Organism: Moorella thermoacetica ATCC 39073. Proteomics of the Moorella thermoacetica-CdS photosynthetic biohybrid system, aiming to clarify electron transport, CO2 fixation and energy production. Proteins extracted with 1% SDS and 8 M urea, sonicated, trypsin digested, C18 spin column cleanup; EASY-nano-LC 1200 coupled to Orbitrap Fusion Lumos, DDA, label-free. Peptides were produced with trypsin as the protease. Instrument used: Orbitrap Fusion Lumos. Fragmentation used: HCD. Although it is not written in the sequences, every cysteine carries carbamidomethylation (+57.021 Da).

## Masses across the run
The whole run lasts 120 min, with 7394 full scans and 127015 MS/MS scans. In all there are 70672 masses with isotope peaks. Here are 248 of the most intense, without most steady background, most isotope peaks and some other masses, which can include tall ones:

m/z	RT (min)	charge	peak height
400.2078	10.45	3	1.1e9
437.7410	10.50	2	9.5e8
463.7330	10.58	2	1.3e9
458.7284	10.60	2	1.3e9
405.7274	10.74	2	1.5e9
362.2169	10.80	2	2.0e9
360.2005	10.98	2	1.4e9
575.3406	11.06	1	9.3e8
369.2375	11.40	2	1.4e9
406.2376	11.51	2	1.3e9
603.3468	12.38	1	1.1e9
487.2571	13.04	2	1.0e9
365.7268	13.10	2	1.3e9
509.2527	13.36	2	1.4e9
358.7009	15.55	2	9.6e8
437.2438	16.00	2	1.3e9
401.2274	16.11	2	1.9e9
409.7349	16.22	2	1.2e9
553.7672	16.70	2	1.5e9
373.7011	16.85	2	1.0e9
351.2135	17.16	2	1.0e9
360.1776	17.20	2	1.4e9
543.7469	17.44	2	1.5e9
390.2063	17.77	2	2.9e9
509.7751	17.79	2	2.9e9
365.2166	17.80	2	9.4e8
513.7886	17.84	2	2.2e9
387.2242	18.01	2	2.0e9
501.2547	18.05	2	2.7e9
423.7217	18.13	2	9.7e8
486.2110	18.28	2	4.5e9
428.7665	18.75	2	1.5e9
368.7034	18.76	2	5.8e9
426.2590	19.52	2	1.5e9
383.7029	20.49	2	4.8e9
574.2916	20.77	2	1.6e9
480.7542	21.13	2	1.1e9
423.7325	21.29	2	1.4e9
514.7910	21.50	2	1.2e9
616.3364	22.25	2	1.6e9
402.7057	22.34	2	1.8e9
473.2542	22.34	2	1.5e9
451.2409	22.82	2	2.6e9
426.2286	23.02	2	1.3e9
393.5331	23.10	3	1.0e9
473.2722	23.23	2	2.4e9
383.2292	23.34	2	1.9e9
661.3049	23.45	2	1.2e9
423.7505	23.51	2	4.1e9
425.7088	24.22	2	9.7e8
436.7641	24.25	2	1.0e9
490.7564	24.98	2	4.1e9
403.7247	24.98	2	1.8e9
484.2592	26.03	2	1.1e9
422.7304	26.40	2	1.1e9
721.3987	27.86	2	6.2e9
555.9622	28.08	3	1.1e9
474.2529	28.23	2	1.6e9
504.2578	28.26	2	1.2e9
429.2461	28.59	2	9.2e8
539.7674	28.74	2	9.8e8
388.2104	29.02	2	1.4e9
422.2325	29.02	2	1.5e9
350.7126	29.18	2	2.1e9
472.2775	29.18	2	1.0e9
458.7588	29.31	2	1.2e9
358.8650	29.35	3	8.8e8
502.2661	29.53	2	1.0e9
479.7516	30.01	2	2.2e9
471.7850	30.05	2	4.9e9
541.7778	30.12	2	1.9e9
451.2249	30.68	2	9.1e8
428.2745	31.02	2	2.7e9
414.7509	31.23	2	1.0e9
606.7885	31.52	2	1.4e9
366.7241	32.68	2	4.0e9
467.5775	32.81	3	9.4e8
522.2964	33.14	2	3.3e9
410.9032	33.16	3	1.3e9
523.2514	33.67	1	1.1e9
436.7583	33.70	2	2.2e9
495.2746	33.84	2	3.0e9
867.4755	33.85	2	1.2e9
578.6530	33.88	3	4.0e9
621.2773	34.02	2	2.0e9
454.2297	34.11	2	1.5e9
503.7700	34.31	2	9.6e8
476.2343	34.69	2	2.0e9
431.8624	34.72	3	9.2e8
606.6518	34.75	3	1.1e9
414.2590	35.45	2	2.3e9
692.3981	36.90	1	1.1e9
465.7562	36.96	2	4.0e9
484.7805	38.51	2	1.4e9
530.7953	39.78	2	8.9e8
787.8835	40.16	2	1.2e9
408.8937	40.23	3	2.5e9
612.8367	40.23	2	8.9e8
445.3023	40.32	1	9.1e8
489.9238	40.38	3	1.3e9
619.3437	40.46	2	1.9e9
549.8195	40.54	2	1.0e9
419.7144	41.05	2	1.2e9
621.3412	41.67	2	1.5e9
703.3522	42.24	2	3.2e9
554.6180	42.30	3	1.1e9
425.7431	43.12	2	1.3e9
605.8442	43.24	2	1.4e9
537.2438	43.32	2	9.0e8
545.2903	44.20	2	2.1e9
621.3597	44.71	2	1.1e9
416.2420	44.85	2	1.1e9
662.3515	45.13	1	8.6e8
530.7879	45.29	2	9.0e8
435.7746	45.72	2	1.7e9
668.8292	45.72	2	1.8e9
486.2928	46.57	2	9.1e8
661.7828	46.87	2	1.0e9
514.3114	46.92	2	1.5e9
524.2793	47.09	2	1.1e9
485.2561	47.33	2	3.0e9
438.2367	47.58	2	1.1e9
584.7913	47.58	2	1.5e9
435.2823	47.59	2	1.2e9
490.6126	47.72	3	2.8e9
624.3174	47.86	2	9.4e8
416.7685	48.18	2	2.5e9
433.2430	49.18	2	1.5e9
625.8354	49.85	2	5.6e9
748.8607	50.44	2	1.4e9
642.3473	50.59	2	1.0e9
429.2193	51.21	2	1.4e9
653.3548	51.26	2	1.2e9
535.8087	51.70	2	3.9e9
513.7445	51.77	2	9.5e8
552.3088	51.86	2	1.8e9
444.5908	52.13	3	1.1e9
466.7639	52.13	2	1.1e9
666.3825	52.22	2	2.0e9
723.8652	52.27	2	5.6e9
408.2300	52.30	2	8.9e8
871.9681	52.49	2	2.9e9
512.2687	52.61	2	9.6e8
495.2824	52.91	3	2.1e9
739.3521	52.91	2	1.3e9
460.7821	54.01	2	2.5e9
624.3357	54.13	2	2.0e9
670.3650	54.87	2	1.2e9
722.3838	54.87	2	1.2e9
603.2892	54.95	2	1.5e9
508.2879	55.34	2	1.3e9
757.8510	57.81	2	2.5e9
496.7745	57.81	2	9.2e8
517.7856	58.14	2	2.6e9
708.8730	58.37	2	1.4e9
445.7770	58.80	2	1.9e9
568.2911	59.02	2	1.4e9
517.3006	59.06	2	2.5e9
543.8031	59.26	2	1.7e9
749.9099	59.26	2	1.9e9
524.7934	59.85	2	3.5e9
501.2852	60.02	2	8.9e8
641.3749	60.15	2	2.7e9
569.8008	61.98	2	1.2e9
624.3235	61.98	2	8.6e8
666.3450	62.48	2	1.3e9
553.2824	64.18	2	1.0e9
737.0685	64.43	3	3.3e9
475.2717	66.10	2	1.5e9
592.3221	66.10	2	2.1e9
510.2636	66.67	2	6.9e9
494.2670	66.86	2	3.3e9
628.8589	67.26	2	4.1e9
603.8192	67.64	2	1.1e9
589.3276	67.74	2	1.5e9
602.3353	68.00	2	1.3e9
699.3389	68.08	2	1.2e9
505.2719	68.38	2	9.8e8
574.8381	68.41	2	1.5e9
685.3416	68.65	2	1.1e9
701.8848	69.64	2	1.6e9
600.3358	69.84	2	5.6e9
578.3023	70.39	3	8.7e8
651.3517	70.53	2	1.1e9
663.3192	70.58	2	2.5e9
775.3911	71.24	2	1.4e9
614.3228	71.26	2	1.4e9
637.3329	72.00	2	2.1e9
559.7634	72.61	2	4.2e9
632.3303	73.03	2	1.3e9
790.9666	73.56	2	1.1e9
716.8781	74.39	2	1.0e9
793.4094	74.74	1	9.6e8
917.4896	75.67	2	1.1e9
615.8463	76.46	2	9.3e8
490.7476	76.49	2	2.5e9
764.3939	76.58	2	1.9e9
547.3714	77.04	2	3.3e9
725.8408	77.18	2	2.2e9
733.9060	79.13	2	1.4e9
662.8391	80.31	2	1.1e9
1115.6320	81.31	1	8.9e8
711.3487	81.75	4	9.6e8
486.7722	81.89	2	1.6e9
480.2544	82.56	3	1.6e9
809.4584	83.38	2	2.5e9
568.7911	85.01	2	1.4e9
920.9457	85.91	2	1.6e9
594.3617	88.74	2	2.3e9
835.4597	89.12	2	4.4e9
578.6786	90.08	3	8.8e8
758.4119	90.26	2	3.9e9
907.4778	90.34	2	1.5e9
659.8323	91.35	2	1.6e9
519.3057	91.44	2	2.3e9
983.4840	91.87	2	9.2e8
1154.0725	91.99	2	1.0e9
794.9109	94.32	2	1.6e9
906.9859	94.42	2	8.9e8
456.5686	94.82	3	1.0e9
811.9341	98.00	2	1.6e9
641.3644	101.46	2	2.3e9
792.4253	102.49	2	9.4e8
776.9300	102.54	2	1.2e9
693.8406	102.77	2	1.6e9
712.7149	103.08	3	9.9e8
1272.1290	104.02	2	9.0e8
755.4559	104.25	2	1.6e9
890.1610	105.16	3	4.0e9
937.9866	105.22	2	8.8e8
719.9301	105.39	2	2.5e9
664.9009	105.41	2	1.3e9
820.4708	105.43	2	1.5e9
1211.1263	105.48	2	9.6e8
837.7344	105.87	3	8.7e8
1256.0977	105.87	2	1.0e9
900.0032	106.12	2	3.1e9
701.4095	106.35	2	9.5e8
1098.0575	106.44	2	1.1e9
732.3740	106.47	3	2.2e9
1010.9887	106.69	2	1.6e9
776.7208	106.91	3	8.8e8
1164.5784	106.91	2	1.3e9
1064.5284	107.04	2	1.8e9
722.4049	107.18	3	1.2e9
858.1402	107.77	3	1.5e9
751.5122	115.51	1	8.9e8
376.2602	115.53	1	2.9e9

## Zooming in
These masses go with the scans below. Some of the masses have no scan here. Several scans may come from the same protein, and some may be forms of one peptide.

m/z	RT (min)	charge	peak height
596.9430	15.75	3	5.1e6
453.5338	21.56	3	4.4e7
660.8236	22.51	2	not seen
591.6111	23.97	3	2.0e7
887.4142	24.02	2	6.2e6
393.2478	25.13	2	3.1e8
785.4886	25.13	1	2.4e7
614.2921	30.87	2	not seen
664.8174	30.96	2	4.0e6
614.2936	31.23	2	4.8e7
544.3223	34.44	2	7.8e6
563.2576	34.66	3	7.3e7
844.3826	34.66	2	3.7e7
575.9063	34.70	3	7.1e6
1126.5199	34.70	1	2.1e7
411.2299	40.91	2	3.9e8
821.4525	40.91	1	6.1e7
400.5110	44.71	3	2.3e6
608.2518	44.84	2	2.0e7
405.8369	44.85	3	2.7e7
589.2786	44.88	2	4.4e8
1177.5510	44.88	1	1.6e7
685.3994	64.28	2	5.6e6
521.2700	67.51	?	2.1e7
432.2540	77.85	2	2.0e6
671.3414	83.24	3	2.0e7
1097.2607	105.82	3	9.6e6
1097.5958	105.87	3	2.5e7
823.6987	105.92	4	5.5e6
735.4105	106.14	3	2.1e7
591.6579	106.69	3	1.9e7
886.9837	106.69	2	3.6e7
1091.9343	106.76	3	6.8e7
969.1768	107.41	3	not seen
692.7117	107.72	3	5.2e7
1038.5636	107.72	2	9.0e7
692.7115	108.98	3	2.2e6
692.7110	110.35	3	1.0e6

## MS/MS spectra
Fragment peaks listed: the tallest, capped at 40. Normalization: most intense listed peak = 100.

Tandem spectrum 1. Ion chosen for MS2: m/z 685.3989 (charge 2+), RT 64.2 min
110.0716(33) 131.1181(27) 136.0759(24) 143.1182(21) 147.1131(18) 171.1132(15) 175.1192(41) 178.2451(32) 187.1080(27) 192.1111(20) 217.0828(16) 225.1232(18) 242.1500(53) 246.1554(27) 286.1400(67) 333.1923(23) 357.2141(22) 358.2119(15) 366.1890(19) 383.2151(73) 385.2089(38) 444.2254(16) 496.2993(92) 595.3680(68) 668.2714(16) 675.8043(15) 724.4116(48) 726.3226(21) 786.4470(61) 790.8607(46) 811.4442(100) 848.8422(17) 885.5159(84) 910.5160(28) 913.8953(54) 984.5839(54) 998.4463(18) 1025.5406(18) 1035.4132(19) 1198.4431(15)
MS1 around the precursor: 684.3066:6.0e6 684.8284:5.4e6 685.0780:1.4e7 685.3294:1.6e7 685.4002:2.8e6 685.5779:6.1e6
Ion assignments: nothing assigned
Suggested sequence: unidentified

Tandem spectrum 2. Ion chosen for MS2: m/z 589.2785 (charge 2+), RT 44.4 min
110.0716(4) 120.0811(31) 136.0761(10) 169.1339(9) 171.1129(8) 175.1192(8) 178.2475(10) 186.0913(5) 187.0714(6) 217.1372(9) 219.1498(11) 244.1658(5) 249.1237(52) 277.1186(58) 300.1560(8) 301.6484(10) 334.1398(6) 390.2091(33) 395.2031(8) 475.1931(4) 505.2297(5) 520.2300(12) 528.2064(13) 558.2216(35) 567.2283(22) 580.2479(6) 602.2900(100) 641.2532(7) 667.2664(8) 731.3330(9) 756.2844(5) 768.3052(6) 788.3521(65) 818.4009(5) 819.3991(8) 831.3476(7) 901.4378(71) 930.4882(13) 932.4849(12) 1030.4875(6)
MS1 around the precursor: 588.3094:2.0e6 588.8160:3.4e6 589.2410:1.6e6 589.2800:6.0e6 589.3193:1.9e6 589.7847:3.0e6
Ion assignments: 602.2900 y6, 901.4378 y9, 788.3521 b7, 277.1186 b2, 249.1237 a2, 120.0811 immonium F, 301.6484 y6(2+), 731.3330 y7, 300.1560 int. ELG, 171.1129 int. LG, 175.1192 y1, 1030.4875 y10, 187.0714 int. GE
Suggested sequence: FELGEPDASGR
P(correct): 99%

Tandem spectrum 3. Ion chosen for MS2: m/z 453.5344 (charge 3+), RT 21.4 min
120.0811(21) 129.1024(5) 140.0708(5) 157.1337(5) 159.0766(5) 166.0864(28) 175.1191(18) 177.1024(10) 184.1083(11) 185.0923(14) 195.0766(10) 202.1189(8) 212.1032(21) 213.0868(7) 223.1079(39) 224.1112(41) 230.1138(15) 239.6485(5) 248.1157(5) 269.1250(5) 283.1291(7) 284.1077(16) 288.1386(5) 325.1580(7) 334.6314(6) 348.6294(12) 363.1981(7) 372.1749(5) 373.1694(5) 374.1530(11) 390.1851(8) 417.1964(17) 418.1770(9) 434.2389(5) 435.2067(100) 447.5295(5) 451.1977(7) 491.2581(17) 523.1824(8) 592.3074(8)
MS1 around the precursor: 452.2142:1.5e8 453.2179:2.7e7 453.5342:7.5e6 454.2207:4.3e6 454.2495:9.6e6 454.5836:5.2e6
Ion assignments: 175.1191 y1, 491.2581 y5, 592.3074 y6, 363.1981 y3, 434.2389 y4, 447.5295 parent-H2O(3+), 159.0766 b2
Suggested sequence: GTIAADEATGATSR with a calcium ion in place of two protons (+37.947 Da); the site is not settled
P(correct): 35%

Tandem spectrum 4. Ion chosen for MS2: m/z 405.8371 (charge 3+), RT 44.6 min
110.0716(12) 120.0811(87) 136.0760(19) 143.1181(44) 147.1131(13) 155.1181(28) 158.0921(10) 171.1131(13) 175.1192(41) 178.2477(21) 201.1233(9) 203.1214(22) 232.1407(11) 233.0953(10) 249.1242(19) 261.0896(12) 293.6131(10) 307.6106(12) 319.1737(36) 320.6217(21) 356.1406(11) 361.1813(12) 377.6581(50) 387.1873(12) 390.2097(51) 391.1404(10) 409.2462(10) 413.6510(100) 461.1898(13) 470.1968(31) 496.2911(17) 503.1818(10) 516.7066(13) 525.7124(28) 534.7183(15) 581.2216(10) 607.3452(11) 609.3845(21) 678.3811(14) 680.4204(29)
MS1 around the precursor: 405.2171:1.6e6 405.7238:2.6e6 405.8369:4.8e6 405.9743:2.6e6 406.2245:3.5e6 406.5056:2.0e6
Ion assignments: 413.6510 y8(2+), 120.0811 immonium F, 143.1181 int. LG-CO, 175.1192 y1, 319.1737 y3, 470.1968 y9(2+), 525.7124 y10-H2O(2+), 249.1242 a2, 534.7183 y10(2+), 461.1898 y9-H2O(2+), 171.1131 int. LG, 232.1407 y2, 158.0921 y1-NH3
Suggested sequence: FELGEPDASGR, carrying a calcium ion in place of two protons (+37.947 Da) at an undetermined site
P(correct): 90%

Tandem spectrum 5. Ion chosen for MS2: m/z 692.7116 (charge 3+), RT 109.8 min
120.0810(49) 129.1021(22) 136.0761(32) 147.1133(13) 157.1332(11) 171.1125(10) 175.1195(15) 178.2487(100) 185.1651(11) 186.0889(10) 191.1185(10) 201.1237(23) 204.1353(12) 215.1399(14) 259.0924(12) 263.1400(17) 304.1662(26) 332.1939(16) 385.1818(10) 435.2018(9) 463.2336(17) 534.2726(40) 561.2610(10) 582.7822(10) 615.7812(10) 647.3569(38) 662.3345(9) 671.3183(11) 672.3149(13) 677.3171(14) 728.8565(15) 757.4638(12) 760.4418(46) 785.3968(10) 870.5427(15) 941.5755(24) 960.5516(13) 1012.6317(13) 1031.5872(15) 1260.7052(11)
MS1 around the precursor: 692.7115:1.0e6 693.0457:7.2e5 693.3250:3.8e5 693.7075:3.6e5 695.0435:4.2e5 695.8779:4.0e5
Ion assignments: 120.0810 immonium F, 760.4418 y8, 534.2726 y6, 647.3569 y7, 304.1662 b3, 201.1237 int. VT, 129.1021 a2, 463.2336 y5, 332.1939 y4, 1031.5872 y11, 960.5516 y10, 147.1133 y1, 204.1353 y2, 1260.7052 y14, 186.0889 int. AGG
Suggested sequence: GVFAGGDIVTGAATVILAMGAGK
P(correct): 99%

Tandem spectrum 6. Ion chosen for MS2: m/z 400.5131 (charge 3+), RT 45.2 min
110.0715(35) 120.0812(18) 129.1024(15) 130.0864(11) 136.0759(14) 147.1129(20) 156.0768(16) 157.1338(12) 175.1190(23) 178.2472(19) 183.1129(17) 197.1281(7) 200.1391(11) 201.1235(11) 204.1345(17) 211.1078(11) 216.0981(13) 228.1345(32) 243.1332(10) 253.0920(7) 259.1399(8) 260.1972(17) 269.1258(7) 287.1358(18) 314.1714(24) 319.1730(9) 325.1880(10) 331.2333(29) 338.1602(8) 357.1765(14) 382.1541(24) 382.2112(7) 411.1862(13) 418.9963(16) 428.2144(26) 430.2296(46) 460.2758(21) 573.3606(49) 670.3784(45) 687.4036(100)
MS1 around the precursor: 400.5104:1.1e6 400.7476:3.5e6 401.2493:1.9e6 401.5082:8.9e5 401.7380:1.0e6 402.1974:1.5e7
Ion assignments: nothing assigned
Suggested sequence: no confident match

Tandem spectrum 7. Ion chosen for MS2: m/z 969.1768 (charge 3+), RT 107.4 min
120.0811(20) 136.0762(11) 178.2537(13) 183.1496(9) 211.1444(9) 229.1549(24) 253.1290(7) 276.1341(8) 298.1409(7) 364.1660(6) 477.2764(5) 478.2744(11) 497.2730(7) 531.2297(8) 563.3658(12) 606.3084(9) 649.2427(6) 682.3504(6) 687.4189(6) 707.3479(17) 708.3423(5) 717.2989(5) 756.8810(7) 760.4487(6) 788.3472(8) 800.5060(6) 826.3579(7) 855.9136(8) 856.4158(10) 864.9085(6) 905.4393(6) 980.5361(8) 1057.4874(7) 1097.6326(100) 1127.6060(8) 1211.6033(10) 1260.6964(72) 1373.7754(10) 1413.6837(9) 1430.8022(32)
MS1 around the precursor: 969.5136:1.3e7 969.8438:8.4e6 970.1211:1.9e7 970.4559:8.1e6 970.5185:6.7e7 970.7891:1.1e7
Ion assignments: 229.1549 y2, 707.3479 b13(2+), 563.3658 b5, 136.0762 immonium Y, 1211.6033 b11, 856.4158 b16-NH3(2+), 1413.6837 b13, 211.1444 y2-H2O, 606.3084 b11(2+), 855.9136 b16-H2O(2+), 497.2730 y5, 756.8810 b14(2+), 864.9085 b16(2+), 905.4393 b17-H2O(2+), 682.3504 y7, 649.2427 int. PGSEYD
Suggested sequence: RPVPIPGSEYDMAVDTVVIAIGQGPNPL
P(correct): 90%

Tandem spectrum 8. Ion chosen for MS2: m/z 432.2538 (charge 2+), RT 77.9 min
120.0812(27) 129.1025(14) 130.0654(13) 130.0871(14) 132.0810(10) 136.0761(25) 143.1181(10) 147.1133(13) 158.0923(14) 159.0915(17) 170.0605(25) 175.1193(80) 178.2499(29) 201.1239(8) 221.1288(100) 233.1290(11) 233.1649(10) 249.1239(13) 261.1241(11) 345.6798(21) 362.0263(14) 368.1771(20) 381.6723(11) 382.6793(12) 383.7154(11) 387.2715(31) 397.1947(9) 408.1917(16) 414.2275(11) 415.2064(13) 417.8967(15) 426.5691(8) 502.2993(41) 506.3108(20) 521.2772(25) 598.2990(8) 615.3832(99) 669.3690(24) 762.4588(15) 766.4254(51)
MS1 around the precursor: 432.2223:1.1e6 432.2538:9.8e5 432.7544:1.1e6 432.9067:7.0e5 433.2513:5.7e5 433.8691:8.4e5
Ion assignments: nothing assigned
Suggested sequence: not identified

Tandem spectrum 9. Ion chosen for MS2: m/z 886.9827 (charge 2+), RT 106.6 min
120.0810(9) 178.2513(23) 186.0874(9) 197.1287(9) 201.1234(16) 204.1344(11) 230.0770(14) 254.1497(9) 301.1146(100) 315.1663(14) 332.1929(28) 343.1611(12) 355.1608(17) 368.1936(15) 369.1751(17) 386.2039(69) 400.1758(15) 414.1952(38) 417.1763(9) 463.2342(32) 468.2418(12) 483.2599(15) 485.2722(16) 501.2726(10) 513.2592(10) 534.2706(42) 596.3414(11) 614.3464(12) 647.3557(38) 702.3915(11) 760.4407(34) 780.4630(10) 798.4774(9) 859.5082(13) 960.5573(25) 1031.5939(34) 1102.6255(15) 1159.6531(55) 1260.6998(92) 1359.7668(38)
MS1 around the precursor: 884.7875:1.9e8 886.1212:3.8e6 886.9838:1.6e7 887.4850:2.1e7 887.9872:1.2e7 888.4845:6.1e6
Compared with scan 5, the neutral mass is about 303.16 Da lighter. Recurring here: scan 5's y4, y5, y6, y7, y8, y10, y11 and y14.
Ion assignments: 301.1146 b4, 1260.6998 y14, 386.2039 a5, 1159.6531 y13, 534.2706 y6, 647.3557 y7, 414.1952 b5, 1359.7668 y15, 1031.5939 y11, 760.4407 y8, 463.2342 y5, 332.1929 y4, 960.5573 y10, 201.1234 int. VT, 1102.6255 y12, 230.0770 int. GGD, 315.1663 y4-NH3, 859.5082 y9, 343.1611 int. GGDI, 204.1344 y2, 186.0874 b3
Suggested sequence: AGGDIVTGAATVILAMGAGK
P(correct): 99%

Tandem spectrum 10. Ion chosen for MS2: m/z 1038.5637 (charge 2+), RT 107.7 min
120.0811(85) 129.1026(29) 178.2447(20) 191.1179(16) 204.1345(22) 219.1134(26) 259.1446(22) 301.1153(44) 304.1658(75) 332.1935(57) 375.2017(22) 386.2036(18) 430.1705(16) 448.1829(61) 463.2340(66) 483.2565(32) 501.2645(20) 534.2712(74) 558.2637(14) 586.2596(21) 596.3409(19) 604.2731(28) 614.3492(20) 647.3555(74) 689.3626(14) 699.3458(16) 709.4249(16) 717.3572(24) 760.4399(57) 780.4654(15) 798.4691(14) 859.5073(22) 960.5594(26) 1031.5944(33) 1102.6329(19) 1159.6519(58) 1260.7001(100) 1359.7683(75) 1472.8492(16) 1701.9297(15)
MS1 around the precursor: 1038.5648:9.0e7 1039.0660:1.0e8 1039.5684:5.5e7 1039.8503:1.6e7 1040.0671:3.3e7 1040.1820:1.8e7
Same neutral mass as scan 5, in a different charge state, but 2 min earlier. Recurring here: scan 5's y4, y5, y6, y7, y8, y10, y11 and y14.
Ion assignments: 1260.7001 y14, 120.0811 immonium F, 304.1658 b3, 1359.7683 y15, 534.2712 y6, 647.3555 y7, 463.2340 y5, 1159.6519 y13, 760.4399 y8, 332.1935 y4, 301.1153 int. AGGD, 1031.5944 y11, 129.1026 a2, 604.2731 b7, 960.5594 y10, 219.1134 int. FA, 717.3572 b8, 204.1345 y2, 375.2017 b4, 859.5073 y9, 586.2596 b7-H2O, 1102.6329 y12, 699.3458 b8-H2O, 191.1179 int. FA-CO, 1472.8492 y16, 1701.9297 y19, 689.3626 a8
Suggested sequence: GVFAGGDIVTGAATVILAMGAGK
P(correct): 99%

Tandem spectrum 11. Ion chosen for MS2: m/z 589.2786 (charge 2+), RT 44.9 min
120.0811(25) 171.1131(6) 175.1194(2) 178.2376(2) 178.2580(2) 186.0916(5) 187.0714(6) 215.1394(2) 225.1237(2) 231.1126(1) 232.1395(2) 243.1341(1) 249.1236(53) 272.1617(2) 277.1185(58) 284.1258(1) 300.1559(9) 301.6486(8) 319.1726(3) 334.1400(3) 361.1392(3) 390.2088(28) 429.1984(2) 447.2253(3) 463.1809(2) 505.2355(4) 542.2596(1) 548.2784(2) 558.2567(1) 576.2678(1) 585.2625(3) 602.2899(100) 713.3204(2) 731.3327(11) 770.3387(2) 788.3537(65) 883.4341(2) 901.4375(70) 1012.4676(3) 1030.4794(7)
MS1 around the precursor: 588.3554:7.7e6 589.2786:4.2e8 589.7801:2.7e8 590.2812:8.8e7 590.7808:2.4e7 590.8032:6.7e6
Same precursor as scan 2 and at about the same time. The peaks in common include that scan's b2, b7, y1, y6, y6(2+), y7, y9 and y10.
Ion assignments: 602.2899 y6, 901.4375 y9, 788.3537 b7, 277.1185 b2, 249.1236 a2, 120.0811 immonium F, 731.3327 y7, 300.1559 int. ELG, 301.6486 y6(2+), 1030.4794 y10, 187.0714 int. GE, 171.1131 int. LG, 505.2355 y5, 585.2625 y6-NH3, 319.1726 y3, 447.2253 b4, 1012.4676 y10-H2O, 770.3387 b7-H2O, 215.1394 int. EL-CO, 175.1194 y1, 713.3204 y7-H2O, 225.1237 int. EL-H2O, 883.4341 y9-H2O, 232.1395 y2, 429.1984 int. ELGE, 558.2567 b5-H2O, 243.1341 int. EL, 576.2678 b5, 284.1258 int. GEP
Suggested sequence: FELGEPDASGR
P(correct): 99%

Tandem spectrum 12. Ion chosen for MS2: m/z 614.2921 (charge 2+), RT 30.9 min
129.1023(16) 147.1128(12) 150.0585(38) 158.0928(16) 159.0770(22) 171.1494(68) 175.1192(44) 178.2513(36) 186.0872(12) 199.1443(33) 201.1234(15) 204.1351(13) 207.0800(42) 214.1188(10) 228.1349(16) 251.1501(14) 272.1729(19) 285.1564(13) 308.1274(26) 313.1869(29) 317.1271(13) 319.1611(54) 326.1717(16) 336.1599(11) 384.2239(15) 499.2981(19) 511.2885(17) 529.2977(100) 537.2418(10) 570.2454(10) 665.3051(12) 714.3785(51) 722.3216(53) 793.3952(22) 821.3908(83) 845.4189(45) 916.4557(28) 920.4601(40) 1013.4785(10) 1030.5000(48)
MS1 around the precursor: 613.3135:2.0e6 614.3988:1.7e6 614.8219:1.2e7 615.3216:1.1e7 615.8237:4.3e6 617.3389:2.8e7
Ion assignments: 821.3908 b8, 722.3216 b7, 207.0800 y2, 920.4601 b9, 150.0585 y1, 308.1274 y3, 793.3952 a8, 384.2239 int. QGVV, 251.1501 b2, 285.1564 int. QGV, 665.3051 b6, 537.2418 b5
Suggested sequence: IHGNDQGVVTGM
P(correct): 99%

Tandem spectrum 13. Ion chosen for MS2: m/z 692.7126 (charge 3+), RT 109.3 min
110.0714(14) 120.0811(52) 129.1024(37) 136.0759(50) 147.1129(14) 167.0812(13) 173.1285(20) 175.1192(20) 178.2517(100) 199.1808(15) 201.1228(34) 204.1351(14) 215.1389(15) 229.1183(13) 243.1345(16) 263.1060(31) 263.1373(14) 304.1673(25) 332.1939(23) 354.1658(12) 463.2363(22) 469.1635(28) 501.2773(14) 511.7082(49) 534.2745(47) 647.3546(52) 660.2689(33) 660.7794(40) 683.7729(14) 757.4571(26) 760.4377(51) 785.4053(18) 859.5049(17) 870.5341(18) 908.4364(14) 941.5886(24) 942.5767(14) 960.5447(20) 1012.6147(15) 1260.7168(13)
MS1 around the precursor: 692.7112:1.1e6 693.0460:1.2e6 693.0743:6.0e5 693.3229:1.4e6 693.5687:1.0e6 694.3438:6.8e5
The same precursor as scan 5. The peaks in common include that scan's y2, y4, y5, y6, y7, y8, y10 and y14.
Ion assignments: 120.0811 immonium F, 647.3546 y7, 760.4377 y8, 534.2745 y6, 129.1024 a2, 304.1673 b3, 332.1939 y4, 463.2363 y5, 960.5447 y10, 859.5049 y9, 204.1351 y2, 147.1129 y1, 1260.7168 y14
Suggested sequence: GVFAGGDIVTGAATVILAMGAGK
P(correct): 99%

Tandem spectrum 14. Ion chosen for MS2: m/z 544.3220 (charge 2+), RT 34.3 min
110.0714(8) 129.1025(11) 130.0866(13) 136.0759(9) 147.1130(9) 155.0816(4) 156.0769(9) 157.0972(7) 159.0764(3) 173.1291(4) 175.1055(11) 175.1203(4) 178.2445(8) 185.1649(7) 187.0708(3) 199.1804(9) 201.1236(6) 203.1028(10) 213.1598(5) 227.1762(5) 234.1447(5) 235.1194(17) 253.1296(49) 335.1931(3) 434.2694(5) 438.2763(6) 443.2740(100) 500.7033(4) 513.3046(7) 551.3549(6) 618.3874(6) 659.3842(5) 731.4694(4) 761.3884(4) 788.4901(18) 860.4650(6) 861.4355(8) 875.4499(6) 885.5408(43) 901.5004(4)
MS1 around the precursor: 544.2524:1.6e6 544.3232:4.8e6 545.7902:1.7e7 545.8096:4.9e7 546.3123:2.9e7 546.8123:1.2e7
Ion assignments: 443.2740 y8(2+), 885.5408 y8, 788.4901 y7, 130.0866 y1-NH3, 175.1055 a2, 129.1025 y1-H2O, 203.1028 b2, 147.1130 y1, 551.3549 int. PGLK[Acetyl]L, 618.3874 y5, 234.1447 y2, 434.2694 y8-H2O(2+), 731.4694 y6, 155.0816 int. PG, 335.1931 y3
Suggested sequence: TTPGLK[Acetyl]LTSK
P(correct): 90%

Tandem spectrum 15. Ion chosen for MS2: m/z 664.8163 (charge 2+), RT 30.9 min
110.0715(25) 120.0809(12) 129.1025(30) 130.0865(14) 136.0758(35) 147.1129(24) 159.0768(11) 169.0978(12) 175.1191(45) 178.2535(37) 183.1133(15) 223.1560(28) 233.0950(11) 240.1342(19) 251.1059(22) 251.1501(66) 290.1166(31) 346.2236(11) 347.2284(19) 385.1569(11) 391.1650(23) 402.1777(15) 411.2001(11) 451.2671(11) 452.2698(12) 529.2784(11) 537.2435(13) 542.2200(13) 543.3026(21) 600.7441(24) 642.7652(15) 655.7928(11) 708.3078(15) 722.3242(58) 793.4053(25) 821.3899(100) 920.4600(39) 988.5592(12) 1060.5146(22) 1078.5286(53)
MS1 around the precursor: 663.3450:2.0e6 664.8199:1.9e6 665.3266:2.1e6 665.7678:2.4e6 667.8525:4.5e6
Compared with scan 12, this peptide measures about 101.05 Da heavier. Shared peaks include that scan's b2, b5, b7, b8 and b9. Shifted by that mass: scan 12's y1 to 251.1059 (y2 here).
Ion assignments: 821.3899 b8, 251.1501 b2, 722.3242 b7, 1078.5286 b11, 920.4600 b9, 290.1166 y3-H2O, 223.1560 a2, 110.0715 immonium H, 391.1650 y4-H2O, 1060.5146 b11-H2O, 251.1059 y2, 537.2435 b5, 159.0768 int. TG, 411.2001 b8(2+), 233.0950 y2-H2O
Suggested sequence: IHGNDQGVVTGMT
P(correct): 99%

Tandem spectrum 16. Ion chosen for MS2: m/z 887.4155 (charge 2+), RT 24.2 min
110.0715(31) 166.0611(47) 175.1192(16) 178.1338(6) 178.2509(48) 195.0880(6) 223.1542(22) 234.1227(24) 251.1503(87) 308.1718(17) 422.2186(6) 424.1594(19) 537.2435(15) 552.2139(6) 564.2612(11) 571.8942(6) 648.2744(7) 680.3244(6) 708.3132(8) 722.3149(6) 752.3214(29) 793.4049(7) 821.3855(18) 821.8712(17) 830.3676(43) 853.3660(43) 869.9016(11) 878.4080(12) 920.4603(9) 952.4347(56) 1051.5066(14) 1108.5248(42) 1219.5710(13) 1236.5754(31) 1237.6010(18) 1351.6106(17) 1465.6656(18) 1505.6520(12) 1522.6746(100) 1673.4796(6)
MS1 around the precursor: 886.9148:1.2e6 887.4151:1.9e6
Ion assignments: 1522.6746 y14, 251.1503 b2, 952.4347 y8, 830.3676 y15(2+), 853.3660 y7, 1108.5248 y10, 110.0715 immonium H, 1236.5754 y11, 752.3214 y6, 223.1542 a2, 424.1594 int. HGND, 1465.6656 y13, 821.3855 b8, 308.1718 b3, 1351.6106 y12, 821.8712 y15-NH3(2+), 175.1192 y1, 537.2435 b5, 1051.5066 y9, 1219.5710 y11-NH3, 878.4080 parent-NH3(2+), 1505.6520 y14-NH3, 564.2612 y4, 920.4603 b9, 648.2744 b6-NH3, 722.3149 b7, 422.2186 b4, 195.0880 int. HG
Suggested sequence: IHGNDQGVVTGMTCQR with an M+1 precursor
P(correct): 99%

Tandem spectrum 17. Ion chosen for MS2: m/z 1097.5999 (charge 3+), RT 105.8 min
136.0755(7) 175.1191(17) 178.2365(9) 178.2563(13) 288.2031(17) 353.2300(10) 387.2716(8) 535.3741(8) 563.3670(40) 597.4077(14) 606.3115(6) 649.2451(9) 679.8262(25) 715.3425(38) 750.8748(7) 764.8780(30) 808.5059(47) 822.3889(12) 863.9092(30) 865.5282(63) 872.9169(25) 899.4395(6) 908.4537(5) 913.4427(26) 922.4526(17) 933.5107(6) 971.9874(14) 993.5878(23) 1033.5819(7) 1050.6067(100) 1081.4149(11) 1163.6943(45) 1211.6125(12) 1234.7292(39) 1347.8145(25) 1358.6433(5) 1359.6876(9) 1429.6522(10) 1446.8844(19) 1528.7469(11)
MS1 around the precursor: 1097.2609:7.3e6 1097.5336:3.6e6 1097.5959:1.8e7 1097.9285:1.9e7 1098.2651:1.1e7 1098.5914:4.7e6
Ion assignments: 1050.6067 y10, 865.5282 y8, 808.5059 y7, 1163.6943 y11, 563.3670 b5, 1234.7292 y12, 715.3425 b13(2+), 863.9092 b16-H2O(2+), 764.8780 b14(2+), 913.4427 b17-H2O(2+), 679.8262 b12(2+), 1347.8145 y13, 872.9169 b16(2+), 993.5878 y9, 1446.8844 y14, 175.1191 y1, 922.4526 b17(2+), 288.2031 y2, 971.9874 b18(2+), 597.4077 y5, 1211.6125 b11, 822.3889 b15(2+), 1528.7469 b14, 353.2300 b3, 649.2451 int. PGSEYD, 387.2716 y3, 535.3741 a5, 136.0755 immonium Y, 1033.5819 y10-NH3, 933.5107 b9, 606.3115 b11(2+), 1358.6433 b12
Suggested sequence: RPVPIPGSEYDM[Oxidation]AVDTVVIAIGQGPNPLVLR with an M+1 precursor
P(correct): 99%

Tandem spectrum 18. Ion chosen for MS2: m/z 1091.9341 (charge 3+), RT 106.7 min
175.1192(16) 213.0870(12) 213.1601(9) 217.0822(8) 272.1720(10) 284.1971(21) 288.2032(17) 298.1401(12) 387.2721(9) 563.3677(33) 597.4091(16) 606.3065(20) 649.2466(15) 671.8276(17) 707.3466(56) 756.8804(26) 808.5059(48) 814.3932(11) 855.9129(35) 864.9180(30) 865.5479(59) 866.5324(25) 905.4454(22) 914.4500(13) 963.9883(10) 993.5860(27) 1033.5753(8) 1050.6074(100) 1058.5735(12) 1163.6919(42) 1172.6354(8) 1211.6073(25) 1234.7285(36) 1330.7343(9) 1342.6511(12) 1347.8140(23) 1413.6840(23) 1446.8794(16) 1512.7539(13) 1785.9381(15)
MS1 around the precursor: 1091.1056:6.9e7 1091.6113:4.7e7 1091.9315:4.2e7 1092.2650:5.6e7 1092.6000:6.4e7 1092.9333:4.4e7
Relative to scan 7, the neutral mass is about 368.27 Da heavier. Shared peaks include scan 7's b5, b11, b11(2+), b13, b13(2+), b14(2+) and b16(2+). Moved by the same mass: scan 7's y7 to 1050.6074 (y10 here).
Ion assignments: 1050.6074 y10, 707.3466 b13(2+), 808.5059 y7, 1163.6919 y11, 1234.7285 y12, 855.9129 b16-H2O(2+), 563.3677 b5, 864.9180 b16(2+), 993.5860 y9, 756.8804 b14(2+), 1211.6073 b11, 1413.6840 b13, 1347.8140 y13, 905.4454 b17-H2O(2+), 284.1971 int. VIA, 606.3065 b11(2+), 288.2032 y2, 671.8276 b12(2+), 1446.8794 y14, 597.4091 y5, 175.1192 y1, 649.2466 int. PGSEYD, 914.4500 b17(2+), 1512.7539 b14, 1342.6511 b12, 814.3932 b15(2+), 963.9883 b18(2+), 387.2721 y3, 213.1601 int. VI, 1033.5753 y10-NH3, 217.0822 int. SE
Suggested sequence: RPVPIPGSEYDMAVDTVVIAIGQGPNPLVLR
P(correct): 90%

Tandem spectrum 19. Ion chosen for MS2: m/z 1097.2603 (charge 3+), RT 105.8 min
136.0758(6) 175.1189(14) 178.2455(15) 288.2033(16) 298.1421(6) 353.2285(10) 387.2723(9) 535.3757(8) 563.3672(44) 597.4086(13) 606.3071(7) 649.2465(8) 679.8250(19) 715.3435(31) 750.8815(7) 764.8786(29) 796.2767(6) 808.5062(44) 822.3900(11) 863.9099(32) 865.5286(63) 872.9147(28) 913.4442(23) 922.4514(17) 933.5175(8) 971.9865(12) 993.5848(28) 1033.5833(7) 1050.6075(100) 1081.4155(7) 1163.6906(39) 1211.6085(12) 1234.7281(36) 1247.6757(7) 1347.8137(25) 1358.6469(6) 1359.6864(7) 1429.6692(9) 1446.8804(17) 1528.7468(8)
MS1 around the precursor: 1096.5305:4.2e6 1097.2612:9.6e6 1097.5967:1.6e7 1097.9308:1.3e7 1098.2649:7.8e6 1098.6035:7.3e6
Compared with scan 18, the neutral mass is about 15.98 Da heavier. Shared peaks include that scan's y5, y7, y9, y10, y11, y12, y13 and y14. Shifted by that mass, divided by the ion's charge: scan 18's b12 to 1358.6469, b12(2+) to 679.8250, b13 to 1429.6692, b13(2+) to 715.3435, b14 to 1528.7468.
Ion assignments: 1050.6075 y10, 865.5286 y8, 808.5062 y7, 563.3672 b5, 1163.6906 y11, 1234.7281 y12, 863.9099 b16-H2O(2+), 715.3435 b13(2+), 764.8786 b14(2+), 872.9147 b16(2+), 993.5848 y9, 1347.8137 y13, 913.4442 b17-H2O(2+), 679.8250 b12(2+), 1446.8804 y14, 922.4514 b17(2+), 288.2033 y2, 175.1189 y1, 597.4086 y5, 971.9865 b18(2+), 1211.6085 b11, 822.3900 b15(2+), 353.2285 b3, 1429.6692 b13, 387.2723 y3, 1528.7468 b14, 535.3757 a5, 649.2465 int. PGSEYD, 933.5175 b9, 606.3071 b11(2+), 1033.5833 y10-NH3, 136.0758 immonium Y, 1358.6469 b12
Suggested sequence: RPVPIPGSEYDM[Oxidation]AVDTVVIAIGQGPNPLVLR
P(correct): 99%

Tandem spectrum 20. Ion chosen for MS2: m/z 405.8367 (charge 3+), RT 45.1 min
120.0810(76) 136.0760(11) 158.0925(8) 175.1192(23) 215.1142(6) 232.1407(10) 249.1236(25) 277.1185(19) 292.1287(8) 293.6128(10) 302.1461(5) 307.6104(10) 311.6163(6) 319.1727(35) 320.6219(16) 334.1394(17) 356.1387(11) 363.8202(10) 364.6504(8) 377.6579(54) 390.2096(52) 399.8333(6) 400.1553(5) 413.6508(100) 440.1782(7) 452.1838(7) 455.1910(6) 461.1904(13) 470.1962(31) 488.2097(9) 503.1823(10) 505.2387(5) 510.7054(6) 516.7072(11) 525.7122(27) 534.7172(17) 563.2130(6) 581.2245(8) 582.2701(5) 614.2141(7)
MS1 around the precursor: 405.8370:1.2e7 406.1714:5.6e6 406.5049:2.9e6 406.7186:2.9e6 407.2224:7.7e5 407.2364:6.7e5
The same precursor as scan 4 and at about the same time. Shared peaks include scan 4's y1, y2, y3, y8(2+), y9(2+) and y10(2+).
Ion assignments: 413.6508 y8(2+), 120.0810 immonium F, 319.1727 y3, 470.1962 y9(2+), 525.7122 y10-H2O(2+), 249.1236 a2, 175.1192 y1, 277.1185 b2, 534.7172 y10(2+), 461.1904 y9-H2O(2+), 232.1407 y2, 488.2097 y5-NH3, 158.0925 y1-NH3, 614.2141 b5, 399.8333 parent-H2O(3+), 215.1142 y2-NH3, 505.2387 y5, 302.1461 y3-NH3
Suggested sequence: FELGEPDASGR with a calcium ion in place of two protons (+37.947 Da) (unlocalised)
P(correct): 90%

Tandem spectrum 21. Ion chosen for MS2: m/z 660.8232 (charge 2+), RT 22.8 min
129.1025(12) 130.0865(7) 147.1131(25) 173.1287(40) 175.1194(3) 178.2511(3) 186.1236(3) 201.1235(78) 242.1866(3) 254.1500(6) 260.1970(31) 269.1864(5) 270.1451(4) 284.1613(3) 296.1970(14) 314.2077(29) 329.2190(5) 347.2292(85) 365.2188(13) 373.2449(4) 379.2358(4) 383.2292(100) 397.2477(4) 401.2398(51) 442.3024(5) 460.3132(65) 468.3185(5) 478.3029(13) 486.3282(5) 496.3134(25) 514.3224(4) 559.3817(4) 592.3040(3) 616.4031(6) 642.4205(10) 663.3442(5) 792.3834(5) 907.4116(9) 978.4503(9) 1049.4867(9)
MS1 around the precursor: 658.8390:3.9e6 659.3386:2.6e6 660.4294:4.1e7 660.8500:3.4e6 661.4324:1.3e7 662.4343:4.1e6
Ion assignments: 978.4503 y10, 907.4116 y9, 1049.4867 y11, 254.1500 b3-H2O, 663.3442 y7, 792.3834 y8, 592.3040 y6, 175.1194 y1
Suggested sequence: GTIAADEATGATSR
P(correct): 90%

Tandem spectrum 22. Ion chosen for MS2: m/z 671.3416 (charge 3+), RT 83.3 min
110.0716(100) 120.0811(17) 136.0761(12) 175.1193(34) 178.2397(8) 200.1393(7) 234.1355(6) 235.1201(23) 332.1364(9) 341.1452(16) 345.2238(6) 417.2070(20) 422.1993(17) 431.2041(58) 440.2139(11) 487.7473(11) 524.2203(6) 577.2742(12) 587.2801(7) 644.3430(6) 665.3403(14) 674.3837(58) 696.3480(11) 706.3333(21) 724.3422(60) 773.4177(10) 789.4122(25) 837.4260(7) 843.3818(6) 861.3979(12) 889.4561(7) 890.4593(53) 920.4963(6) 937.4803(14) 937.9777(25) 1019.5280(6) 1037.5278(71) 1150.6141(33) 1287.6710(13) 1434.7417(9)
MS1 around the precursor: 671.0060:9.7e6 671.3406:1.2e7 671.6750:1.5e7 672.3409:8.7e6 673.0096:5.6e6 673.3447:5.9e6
Ion assignments: nothing assigned
Suggested sequence: not identified

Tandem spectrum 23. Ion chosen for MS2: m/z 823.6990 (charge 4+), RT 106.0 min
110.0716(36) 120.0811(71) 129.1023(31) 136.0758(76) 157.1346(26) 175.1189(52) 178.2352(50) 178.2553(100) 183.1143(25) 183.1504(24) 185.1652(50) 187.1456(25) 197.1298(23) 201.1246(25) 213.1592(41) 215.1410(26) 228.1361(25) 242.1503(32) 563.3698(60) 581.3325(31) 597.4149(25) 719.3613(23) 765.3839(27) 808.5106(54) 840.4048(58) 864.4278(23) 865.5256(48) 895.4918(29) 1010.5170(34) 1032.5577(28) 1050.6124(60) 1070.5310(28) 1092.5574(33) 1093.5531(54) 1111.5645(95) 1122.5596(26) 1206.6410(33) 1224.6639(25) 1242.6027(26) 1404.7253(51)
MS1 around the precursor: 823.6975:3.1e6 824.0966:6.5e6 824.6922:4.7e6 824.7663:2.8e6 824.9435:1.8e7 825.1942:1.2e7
Ion assignments: 1111.5645 b21-H2O(2+), 136.0758 immonium Y, 563.3698 b5, 1050.6124 y10, 808.5106 y7, 175.1189 y1, 865.5256 y8, 242.1503 int. AIG, 597.4149 y5
Suggested sequence: RPVPIPGSEYDM[Oxidation]AVDTVVIAIGQGPNPLVLR with an M+2 precursor
P(correct): 60%

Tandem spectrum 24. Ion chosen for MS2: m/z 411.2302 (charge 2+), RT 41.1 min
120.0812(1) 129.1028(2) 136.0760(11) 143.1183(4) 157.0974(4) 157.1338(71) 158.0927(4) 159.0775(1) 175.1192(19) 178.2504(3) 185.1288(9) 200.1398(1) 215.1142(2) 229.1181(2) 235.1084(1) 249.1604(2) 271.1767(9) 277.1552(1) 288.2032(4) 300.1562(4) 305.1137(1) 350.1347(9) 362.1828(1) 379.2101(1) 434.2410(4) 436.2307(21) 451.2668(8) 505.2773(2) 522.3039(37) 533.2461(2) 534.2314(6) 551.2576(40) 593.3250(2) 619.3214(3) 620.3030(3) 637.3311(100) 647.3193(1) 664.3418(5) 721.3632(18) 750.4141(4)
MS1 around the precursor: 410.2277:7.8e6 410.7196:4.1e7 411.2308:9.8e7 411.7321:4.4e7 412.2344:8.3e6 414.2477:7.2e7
Ion assignments: 637.3311 y5, 157.1338 a2, 522.3039 y4, 175.1192 y1, 136.0760 immonium Y, 185.1288 b2, 271.1767 y2-NH3, 350.1347 int. DAY, 451.2668 y3, 434.2410 y3-NH3, 288.2032 y2, 300.1562 b3, 158.0927 y1-NH3, 750.4141 y6, 620.3030 y5-NH3, 619.3214 y5-H2O, 249.1604 int. YL-CO, 229.1181 int. ID, 505.2773 y4-NH3, 277.1552 int. YL, 235.1084 int. AY
Suggested sequence: AIDAYLR
P(correct): 99%

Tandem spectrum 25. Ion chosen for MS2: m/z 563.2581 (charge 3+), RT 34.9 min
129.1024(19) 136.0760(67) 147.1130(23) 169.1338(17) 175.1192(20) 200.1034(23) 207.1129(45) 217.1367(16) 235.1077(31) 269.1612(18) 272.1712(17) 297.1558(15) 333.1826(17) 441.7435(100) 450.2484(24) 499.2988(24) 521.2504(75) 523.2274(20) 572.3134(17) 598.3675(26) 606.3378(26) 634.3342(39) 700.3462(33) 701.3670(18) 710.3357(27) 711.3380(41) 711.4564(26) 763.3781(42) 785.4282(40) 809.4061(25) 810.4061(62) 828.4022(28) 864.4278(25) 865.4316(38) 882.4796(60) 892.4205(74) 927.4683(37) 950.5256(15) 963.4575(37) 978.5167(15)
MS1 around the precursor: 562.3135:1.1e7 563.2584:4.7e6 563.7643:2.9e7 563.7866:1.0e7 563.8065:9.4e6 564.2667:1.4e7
Ion assignments: 606.3378 y5, 864.4278 y7, 450.2484 y3, 175.1192 y1
Suggested sequence: EEVEHAEEEGVQFR
P(correct): 90%
Likely also present: YAEEIGMGTR (2+), giving 235.1077 b2, 521.2504 y5, 634.3342 y6, 763.3781 y7, 892.4205 y8, 963.4575 y9

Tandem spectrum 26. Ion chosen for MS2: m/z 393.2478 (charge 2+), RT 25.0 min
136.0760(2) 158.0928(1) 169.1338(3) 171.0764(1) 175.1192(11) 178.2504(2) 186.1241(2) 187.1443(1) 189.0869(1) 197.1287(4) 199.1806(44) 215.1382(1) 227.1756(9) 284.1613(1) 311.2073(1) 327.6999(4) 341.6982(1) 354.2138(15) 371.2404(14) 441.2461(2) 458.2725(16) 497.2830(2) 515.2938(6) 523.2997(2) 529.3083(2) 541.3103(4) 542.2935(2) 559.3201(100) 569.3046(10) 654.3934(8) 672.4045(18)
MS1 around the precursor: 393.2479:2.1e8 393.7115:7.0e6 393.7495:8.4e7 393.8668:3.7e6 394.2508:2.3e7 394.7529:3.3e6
Ion assignments: 559.3201 y5, 199.1806 a2, 672.4045 y6, 458.2725 y4, 354.2138 y3-NH3, 371.2404 y3, 175.1192 y1, 227.1756 b2, 654.3934 y6-H2O, 327.6999 y6-H2O(2+), 541.3103 y5-H2O, 197.1287 int. PV, 169.1338 int. PV-CO, 441.2461 y4-NH3, 542.2935 y5-NH3, 215.1382 int. LT, 171.0764 int. TS-H2O, 187.1443 int. LT-CO, 284.1613 int. SPV, 158.0928 y1-NH3, 189.0869 int. TS
Suggested sequence: LLTSPVR
P(correct): 99%

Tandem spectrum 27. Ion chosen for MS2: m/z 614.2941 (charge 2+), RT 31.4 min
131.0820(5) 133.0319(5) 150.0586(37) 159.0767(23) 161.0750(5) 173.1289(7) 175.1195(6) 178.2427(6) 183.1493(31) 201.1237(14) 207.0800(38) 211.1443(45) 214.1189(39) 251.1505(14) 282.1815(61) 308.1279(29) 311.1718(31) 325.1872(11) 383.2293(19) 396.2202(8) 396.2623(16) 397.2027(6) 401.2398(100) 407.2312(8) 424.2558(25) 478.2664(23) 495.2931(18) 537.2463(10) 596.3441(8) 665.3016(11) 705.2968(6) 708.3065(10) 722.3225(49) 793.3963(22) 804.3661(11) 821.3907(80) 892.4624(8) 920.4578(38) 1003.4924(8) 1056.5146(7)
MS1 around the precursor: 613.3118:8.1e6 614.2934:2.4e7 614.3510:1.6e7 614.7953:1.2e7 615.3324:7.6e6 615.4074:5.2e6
Same precursor as scan 12 and at about the same time. Recurring here: that scan's b5, b6, b7, b8, b9, y1, y2 and y3.
Ion assignments: 821.3907 b8, 722.3225 b7, 207.0800 y2, 920.4578 b9, 150.0586 y1, 308.1279 y3, 793.3963 a8, 251.1505 b2, 665.3016 b6, 804.3661 b8-NH3, 537.2463 b5, 892.4624 a9, 1003.4924 b10-H2O, 705.2968 b7-NH3
Suggested sequence: IHGNDQGVVTGM
P(correct): 99%

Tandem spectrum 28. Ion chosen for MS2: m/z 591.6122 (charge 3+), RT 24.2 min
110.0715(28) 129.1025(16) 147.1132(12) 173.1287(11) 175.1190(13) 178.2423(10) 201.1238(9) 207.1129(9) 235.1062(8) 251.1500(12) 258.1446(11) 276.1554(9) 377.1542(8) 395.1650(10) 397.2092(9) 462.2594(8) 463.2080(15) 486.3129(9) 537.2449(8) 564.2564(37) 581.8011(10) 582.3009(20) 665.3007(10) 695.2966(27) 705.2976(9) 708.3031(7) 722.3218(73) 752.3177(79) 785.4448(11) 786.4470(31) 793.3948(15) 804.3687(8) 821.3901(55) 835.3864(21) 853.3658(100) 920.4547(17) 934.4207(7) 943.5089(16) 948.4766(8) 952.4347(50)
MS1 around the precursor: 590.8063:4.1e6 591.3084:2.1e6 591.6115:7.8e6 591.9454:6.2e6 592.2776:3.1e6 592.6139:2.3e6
Relative to scan 15, the neutral mass is about 444.20 Da heavier. Recurring here: scan 15's b2, b5, b7, b8 and b9. Moved by the same mass: scan 15's y2 to 695.2966 (y5 here).
Ion assignments: 853.3658 y7, 752.3177 y6, 722.3218 b7, 821.3901 b8, 952.4347 y8, 564.2564 y4, 110.0715 immonium H, 695.2966 y5, 920.4547 b9, 793.3948 a8, 463.2080 y3, 175.1190 y1, 251.1500 b2, 173.1287 int. VT-CO, 258.1446 int. VTG, 665.3007 b6, 705.2976 b7-NH3, 201.1238 int. VT, 537.2449 b5, 804.3687 b8-NH3, 934.4207 y8-H2O
Suggested sequence: IHGNDQGVVTGMTCQR
P(correct): 99%

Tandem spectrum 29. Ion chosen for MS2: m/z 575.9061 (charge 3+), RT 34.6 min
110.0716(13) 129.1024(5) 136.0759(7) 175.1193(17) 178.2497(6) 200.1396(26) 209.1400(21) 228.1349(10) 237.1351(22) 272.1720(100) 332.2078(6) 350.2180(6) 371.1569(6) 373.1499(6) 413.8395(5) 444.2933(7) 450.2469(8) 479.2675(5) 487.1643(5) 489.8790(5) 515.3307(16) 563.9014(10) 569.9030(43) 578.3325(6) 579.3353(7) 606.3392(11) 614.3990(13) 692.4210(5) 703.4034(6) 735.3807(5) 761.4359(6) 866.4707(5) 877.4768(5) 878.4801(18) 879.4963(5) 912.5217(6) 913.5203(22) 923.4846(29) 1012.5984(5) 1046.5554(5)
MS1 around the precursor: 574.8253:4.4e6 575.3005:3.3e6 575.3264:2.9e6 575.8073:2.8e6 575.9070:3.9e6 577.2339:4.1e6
Ion assignments: 569.9030 parent-H2O(3+), 175.1193 y1, 110.0716 immonium H, 606.3392 y5, 450.2469 y3, 735.3807 y6, 487.1643 b8-H2O(2+), 489.8790 y12(3+)
Suggested sequence: EEVEHAEEEGVQFR plus a calcium ion in place of two protons (+37.947 Da), site not determined
P(correct): 40%

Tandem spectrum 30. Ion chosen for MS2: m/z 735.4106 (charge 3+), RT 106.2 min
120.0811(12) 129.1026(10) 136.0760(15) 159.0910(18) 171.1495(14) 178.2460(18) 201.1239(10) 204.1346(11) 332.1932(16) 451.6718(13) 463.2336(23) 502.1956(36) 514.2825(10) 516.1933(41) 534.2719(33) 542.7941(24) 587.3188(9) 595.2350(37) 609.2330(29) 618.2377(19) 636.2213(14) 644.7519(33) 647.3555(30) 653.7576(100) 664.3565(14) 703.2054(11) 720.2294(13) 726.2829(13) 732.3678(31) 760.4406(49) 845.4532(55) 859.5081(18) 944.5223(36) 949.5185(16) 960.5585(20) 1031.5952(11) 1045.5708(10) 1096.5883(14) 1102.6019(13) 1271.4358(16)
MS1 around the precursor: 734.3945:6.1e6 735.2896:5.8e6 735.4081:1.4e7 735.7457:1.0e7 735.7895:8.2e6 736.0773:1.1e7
Relative to scan 13, the neutral mass is about 128.09 Da heavier. The peaks in common include scan 13's y2, y4, y5, y6, y7, y8, y9 and y10.
Ion assignments: 845.4532 b9, 760.4406 y8, 944.5223 b10, 534.2719 y6, 732.3678 b8, 647.3555 y7, 542.7941 b12-H2O(2+), 463.2336 y5, 960.5585 y10, 859.5081 y9, 332.1932 y4, 664.3565 b15-H2O(2+), 1102.6019 b12, 120.0811 immonium F, 204.1346 y2, 1031.5952 y11, 129.1026 y1-H2O, 201.1239 int. VT, 1045.5708 b11, 514.2825 b11-H2O(2+), 587.3188 b13(2+)
Suggested sequence: KGVFAGGDIVTGAATVILAMGAGK
P(correct): 99%

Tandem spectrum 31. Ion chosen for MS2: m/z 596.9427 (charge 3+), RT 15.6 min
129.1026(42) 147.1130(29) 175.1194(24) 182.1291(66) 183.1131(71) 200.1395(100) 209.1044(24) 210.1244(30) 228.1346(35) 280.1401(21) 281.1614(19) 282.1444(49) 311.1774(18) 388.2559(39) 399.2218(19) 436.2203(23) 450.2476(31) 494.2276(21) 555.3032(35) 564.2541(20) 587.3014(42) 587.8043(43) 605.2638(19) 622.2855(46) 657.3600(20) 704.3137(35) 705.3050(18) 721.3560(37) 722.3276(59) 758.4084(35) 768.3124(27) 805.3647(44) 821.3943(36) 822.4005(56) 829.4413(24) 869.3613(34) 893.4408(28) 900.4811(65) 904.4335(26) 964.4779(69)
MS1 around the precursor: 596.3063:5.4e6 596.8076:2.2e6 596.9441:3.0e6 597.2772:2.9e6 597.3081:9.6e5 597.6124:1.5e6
Compared with scan 28, this peptide measures about 15.99 Da heavier. Shared peaks include that scan's b7, b8, y1 and y4. Moved by the same mass: that scan's y6 to 768.3124, y7 to 869.3613.
Ion assignments: 722.3276 b7, 805.3647 y7-CH4SO, 821.3943 b8, 704.3137 b7-H2O, 869.3613 y7, 768.3124 y6, 904.4335 y8-CH4SO, 175.1194 y1, 564.2541 y4, 705.3050 b7-NH3
Suggested sequence: IHGNDQGVVTGM[Oxidation]TCQR
P(correct): 90%
Likely also present: QVAATVQEM[Oxidation]AK (2+), giving 147.1130 y1, 228.1346 b2, 494.2276 y4, 622.2855 y5, 721.3560 y6, 822.4005 y7, 893.4408 y8, 964.4779 y9

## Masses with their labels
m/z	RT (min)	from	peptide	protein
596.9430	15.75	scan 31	IHGNDQGVVTGM[Oxidation]TCQR	Sulfide dehydrogenase (Flavoprotein) subunit SudA (Q2RIB3)
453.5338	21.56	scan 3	GTIAADEATGATSR and a calcium ion in place of two protons (+37.947 Da), position not fixed by the fragments (only a guess)	Sulfide dehydrogenase (Flavoprotein) subunit SudA (Q2RIB3), if the peptide is right
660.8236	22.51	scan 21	GTIAADEATGATSR	Sulfide dehydrogenase (Flavoprotein) subunit SudA (Q2RIB3)
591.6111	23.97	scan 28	IHGNDQGVVTGMTCQR	Sulfide dehydrogenase (Flavoprotein) subunit SudA (Q2RIB3)
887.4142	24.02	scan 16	IHGNDQGVVTGMTCQR with an M+1 precursor	Sulfide dehydrogenase (Flavoprotein) subunit SudA (Q2RIB3)
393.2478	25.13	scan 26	LLTSPVR	Sulfide dehydrogenase (Flavoprotein) subunit SudA (Q2RIB3)
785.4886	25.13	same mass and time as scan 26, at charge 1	LLTSPVR	Sulfide dehydrogenase (Flavoprotein) subunit SudA (Q2RIB3)
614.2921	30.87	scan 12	IHGNDQGVVTGM	Sulfide dehydrogenase (Flavoprotein) subunit SudA (Q2RIB3)
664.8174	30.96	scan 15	IHGNDQGVVTGMT	Sulfide dehydrogenase (Flavoprotein) subunit SudA (Q2RIB3)
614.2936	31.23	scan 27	IHGNDQGVVTGM	Sulfide dehydrogenase (Flavoprotein) subunit SudA (Q2RIB3)
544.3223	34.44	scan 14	TTPGLK[Acetyl]LTSK	Sulfide dehydrogenase (Flavoprotein) subunit SudA (Q2RIB3)
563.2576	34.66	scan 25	EEVEHAEEEGVQFR	Sulfide dehydrogenase (Flavoprotein) subunit SudA (Q2RIB3)
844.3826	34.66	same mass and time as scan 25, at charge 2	EEVEHAEEEGVQFR	Sulfide dehydrogenase (Flavoprotein) subunit SudA (Q2RIB3)
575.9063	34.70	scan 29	EEVEHAEEEGVQFR + a calcium ion in place of two protons (+37.947 Da) (site open) (only a guess)	Sulfide dehydrogenase (Flavoprotein) subunit SudA (Q2RIB3), if the peptide is right
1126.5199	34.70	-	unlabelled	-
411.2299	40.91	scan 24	AIDAYLR	Sulfide dehydrogenase (Flavoprotein) subunit SudA (Q2RIB3)
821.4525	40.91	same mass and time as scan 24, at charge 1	AIDAYLR	Sulfide dehydrogenase (Flavoprotein) subunit SudA (Q2RIB3)
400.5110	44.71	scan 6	unlabelled	-
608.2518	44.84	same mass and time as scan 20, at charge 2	FELGEPDASGR with a calcium ion in place of two protons (+37.947 Da) (unlocalised)	Sulfide dehydrogenase (Flavoprotein) subunit SudA (Q2RIB3)
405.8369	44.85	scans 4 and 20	FELGEPDASGR with a calcium ion in place of two protons (+37.947 Da); the site is not settled	Sulfide dehydrogenase (Flavoprotein) subunit SudA (Q2RIB3)
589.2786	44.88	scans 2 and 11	FELGEPDASGR	Sulfide dehydrogenase (Flavoprotein) subunit SudA (Q2RIB3)
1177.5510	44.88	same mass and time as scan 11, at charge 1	FELGEPDASGR	Sulfide dehydrogenase (Flavoprotein) subunit SudA (Q2RIB3)
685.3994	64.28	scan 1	unlabelled	-
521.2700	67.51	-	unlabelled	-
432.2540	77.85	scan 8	unlabelled	-
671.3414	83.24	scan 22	unlabelled	-
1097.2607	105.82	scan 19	RPVPIPGSEYDM[Oxidation]AVDTVVIAIGQGPNPLVLR	Sulfide dehydrogenase (Flavoprotein) subunit SudA (Q2RIB3)
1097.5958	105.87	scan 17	RPVPIPGSEYDM[Oxidation]AVDTVVIAIGQGPNPLVLR with an M+1 precursor	Sulfide dehydrogenase (Flavoprotein) subunit SudA (Q2RIB3)
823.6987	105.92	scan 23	RPVPIPGSEYDM[Oxidation]AVDTVVIAIGQGPNPLVLR with an M+2 precursor (uncertain)	Sulfide dehydrogenase (Flavoprotein) subunit SudA (Q2RIB3), if the peptide is right
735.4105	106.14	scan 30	KGVFAGGDIVTGAATVILAMGAGK	Sulfide dehydrogenase (Flavoprotein) subunit SudA (Q2RIB3)
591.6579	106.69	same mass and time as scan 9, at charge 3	AGGDIVTGAATVILAMGAGK	Sulfide dehydrogenase (Flavoprotein) subunit SudA (Q2RIB3)
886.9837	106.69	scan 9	AGGDIVTGAATVILAMGAGK	Sulfide dehydrogenase (Flavoprotein) subunit SudA (Q2RIB3)
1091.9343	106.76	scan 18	RPVPIPGSEYDMAVDTVVIAIGQGPNPLVLR	Sulfide dehydrogenase (Flavoprotein) subunit SudA (Q2RIB3)
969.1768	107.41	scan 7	RPVPIPGSEYDMAVDTVVIAIGQGPNPL	Sulfide dehydrogenase (Flavoprotein) subunit SudA (Q2RIB3)
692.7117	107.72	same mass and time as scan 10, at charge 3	GVFAGGDIVTGAATVILAMGAGK	Sulfide dehydrogenase (Flavoprotein) subunit SudA (Q2RIB3)
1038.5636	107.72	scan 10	GVFAGGDIVTGAATVILAMGAGK	Sulfide dehydrogenase (Flavoprotein) subunit SudA (Q2RIB3)
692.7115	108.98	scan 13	GVFAGGDIVTGAATVILAMGAGK	Sulfide dehydrogenase (Flavoprotein) subunit SudA (Q2RIB3)
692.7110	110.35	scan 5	GVFAGGDIVTGAATVILAMGAGK	Sulfide dehydrogenase (Flavoprotein) subunit SudA (Q2RIB3)

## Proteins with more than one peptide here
- Scans 2, 4, 5, 7, 9, 10, 11, 12, 13, 14, 15, 16, 17, 18, 19, 20, 21, 24, 25, 26, 27, 28, 30 and 31: 14 peptides of Sulfide dehydrogenase (Flavoprotein) subunit SudA (Moth_1517, Q2RIB3). These scans cover residues 323-370, 372-450 and 455-461 of its 463 residues. Scans 3, 23 and 29 may belong here too.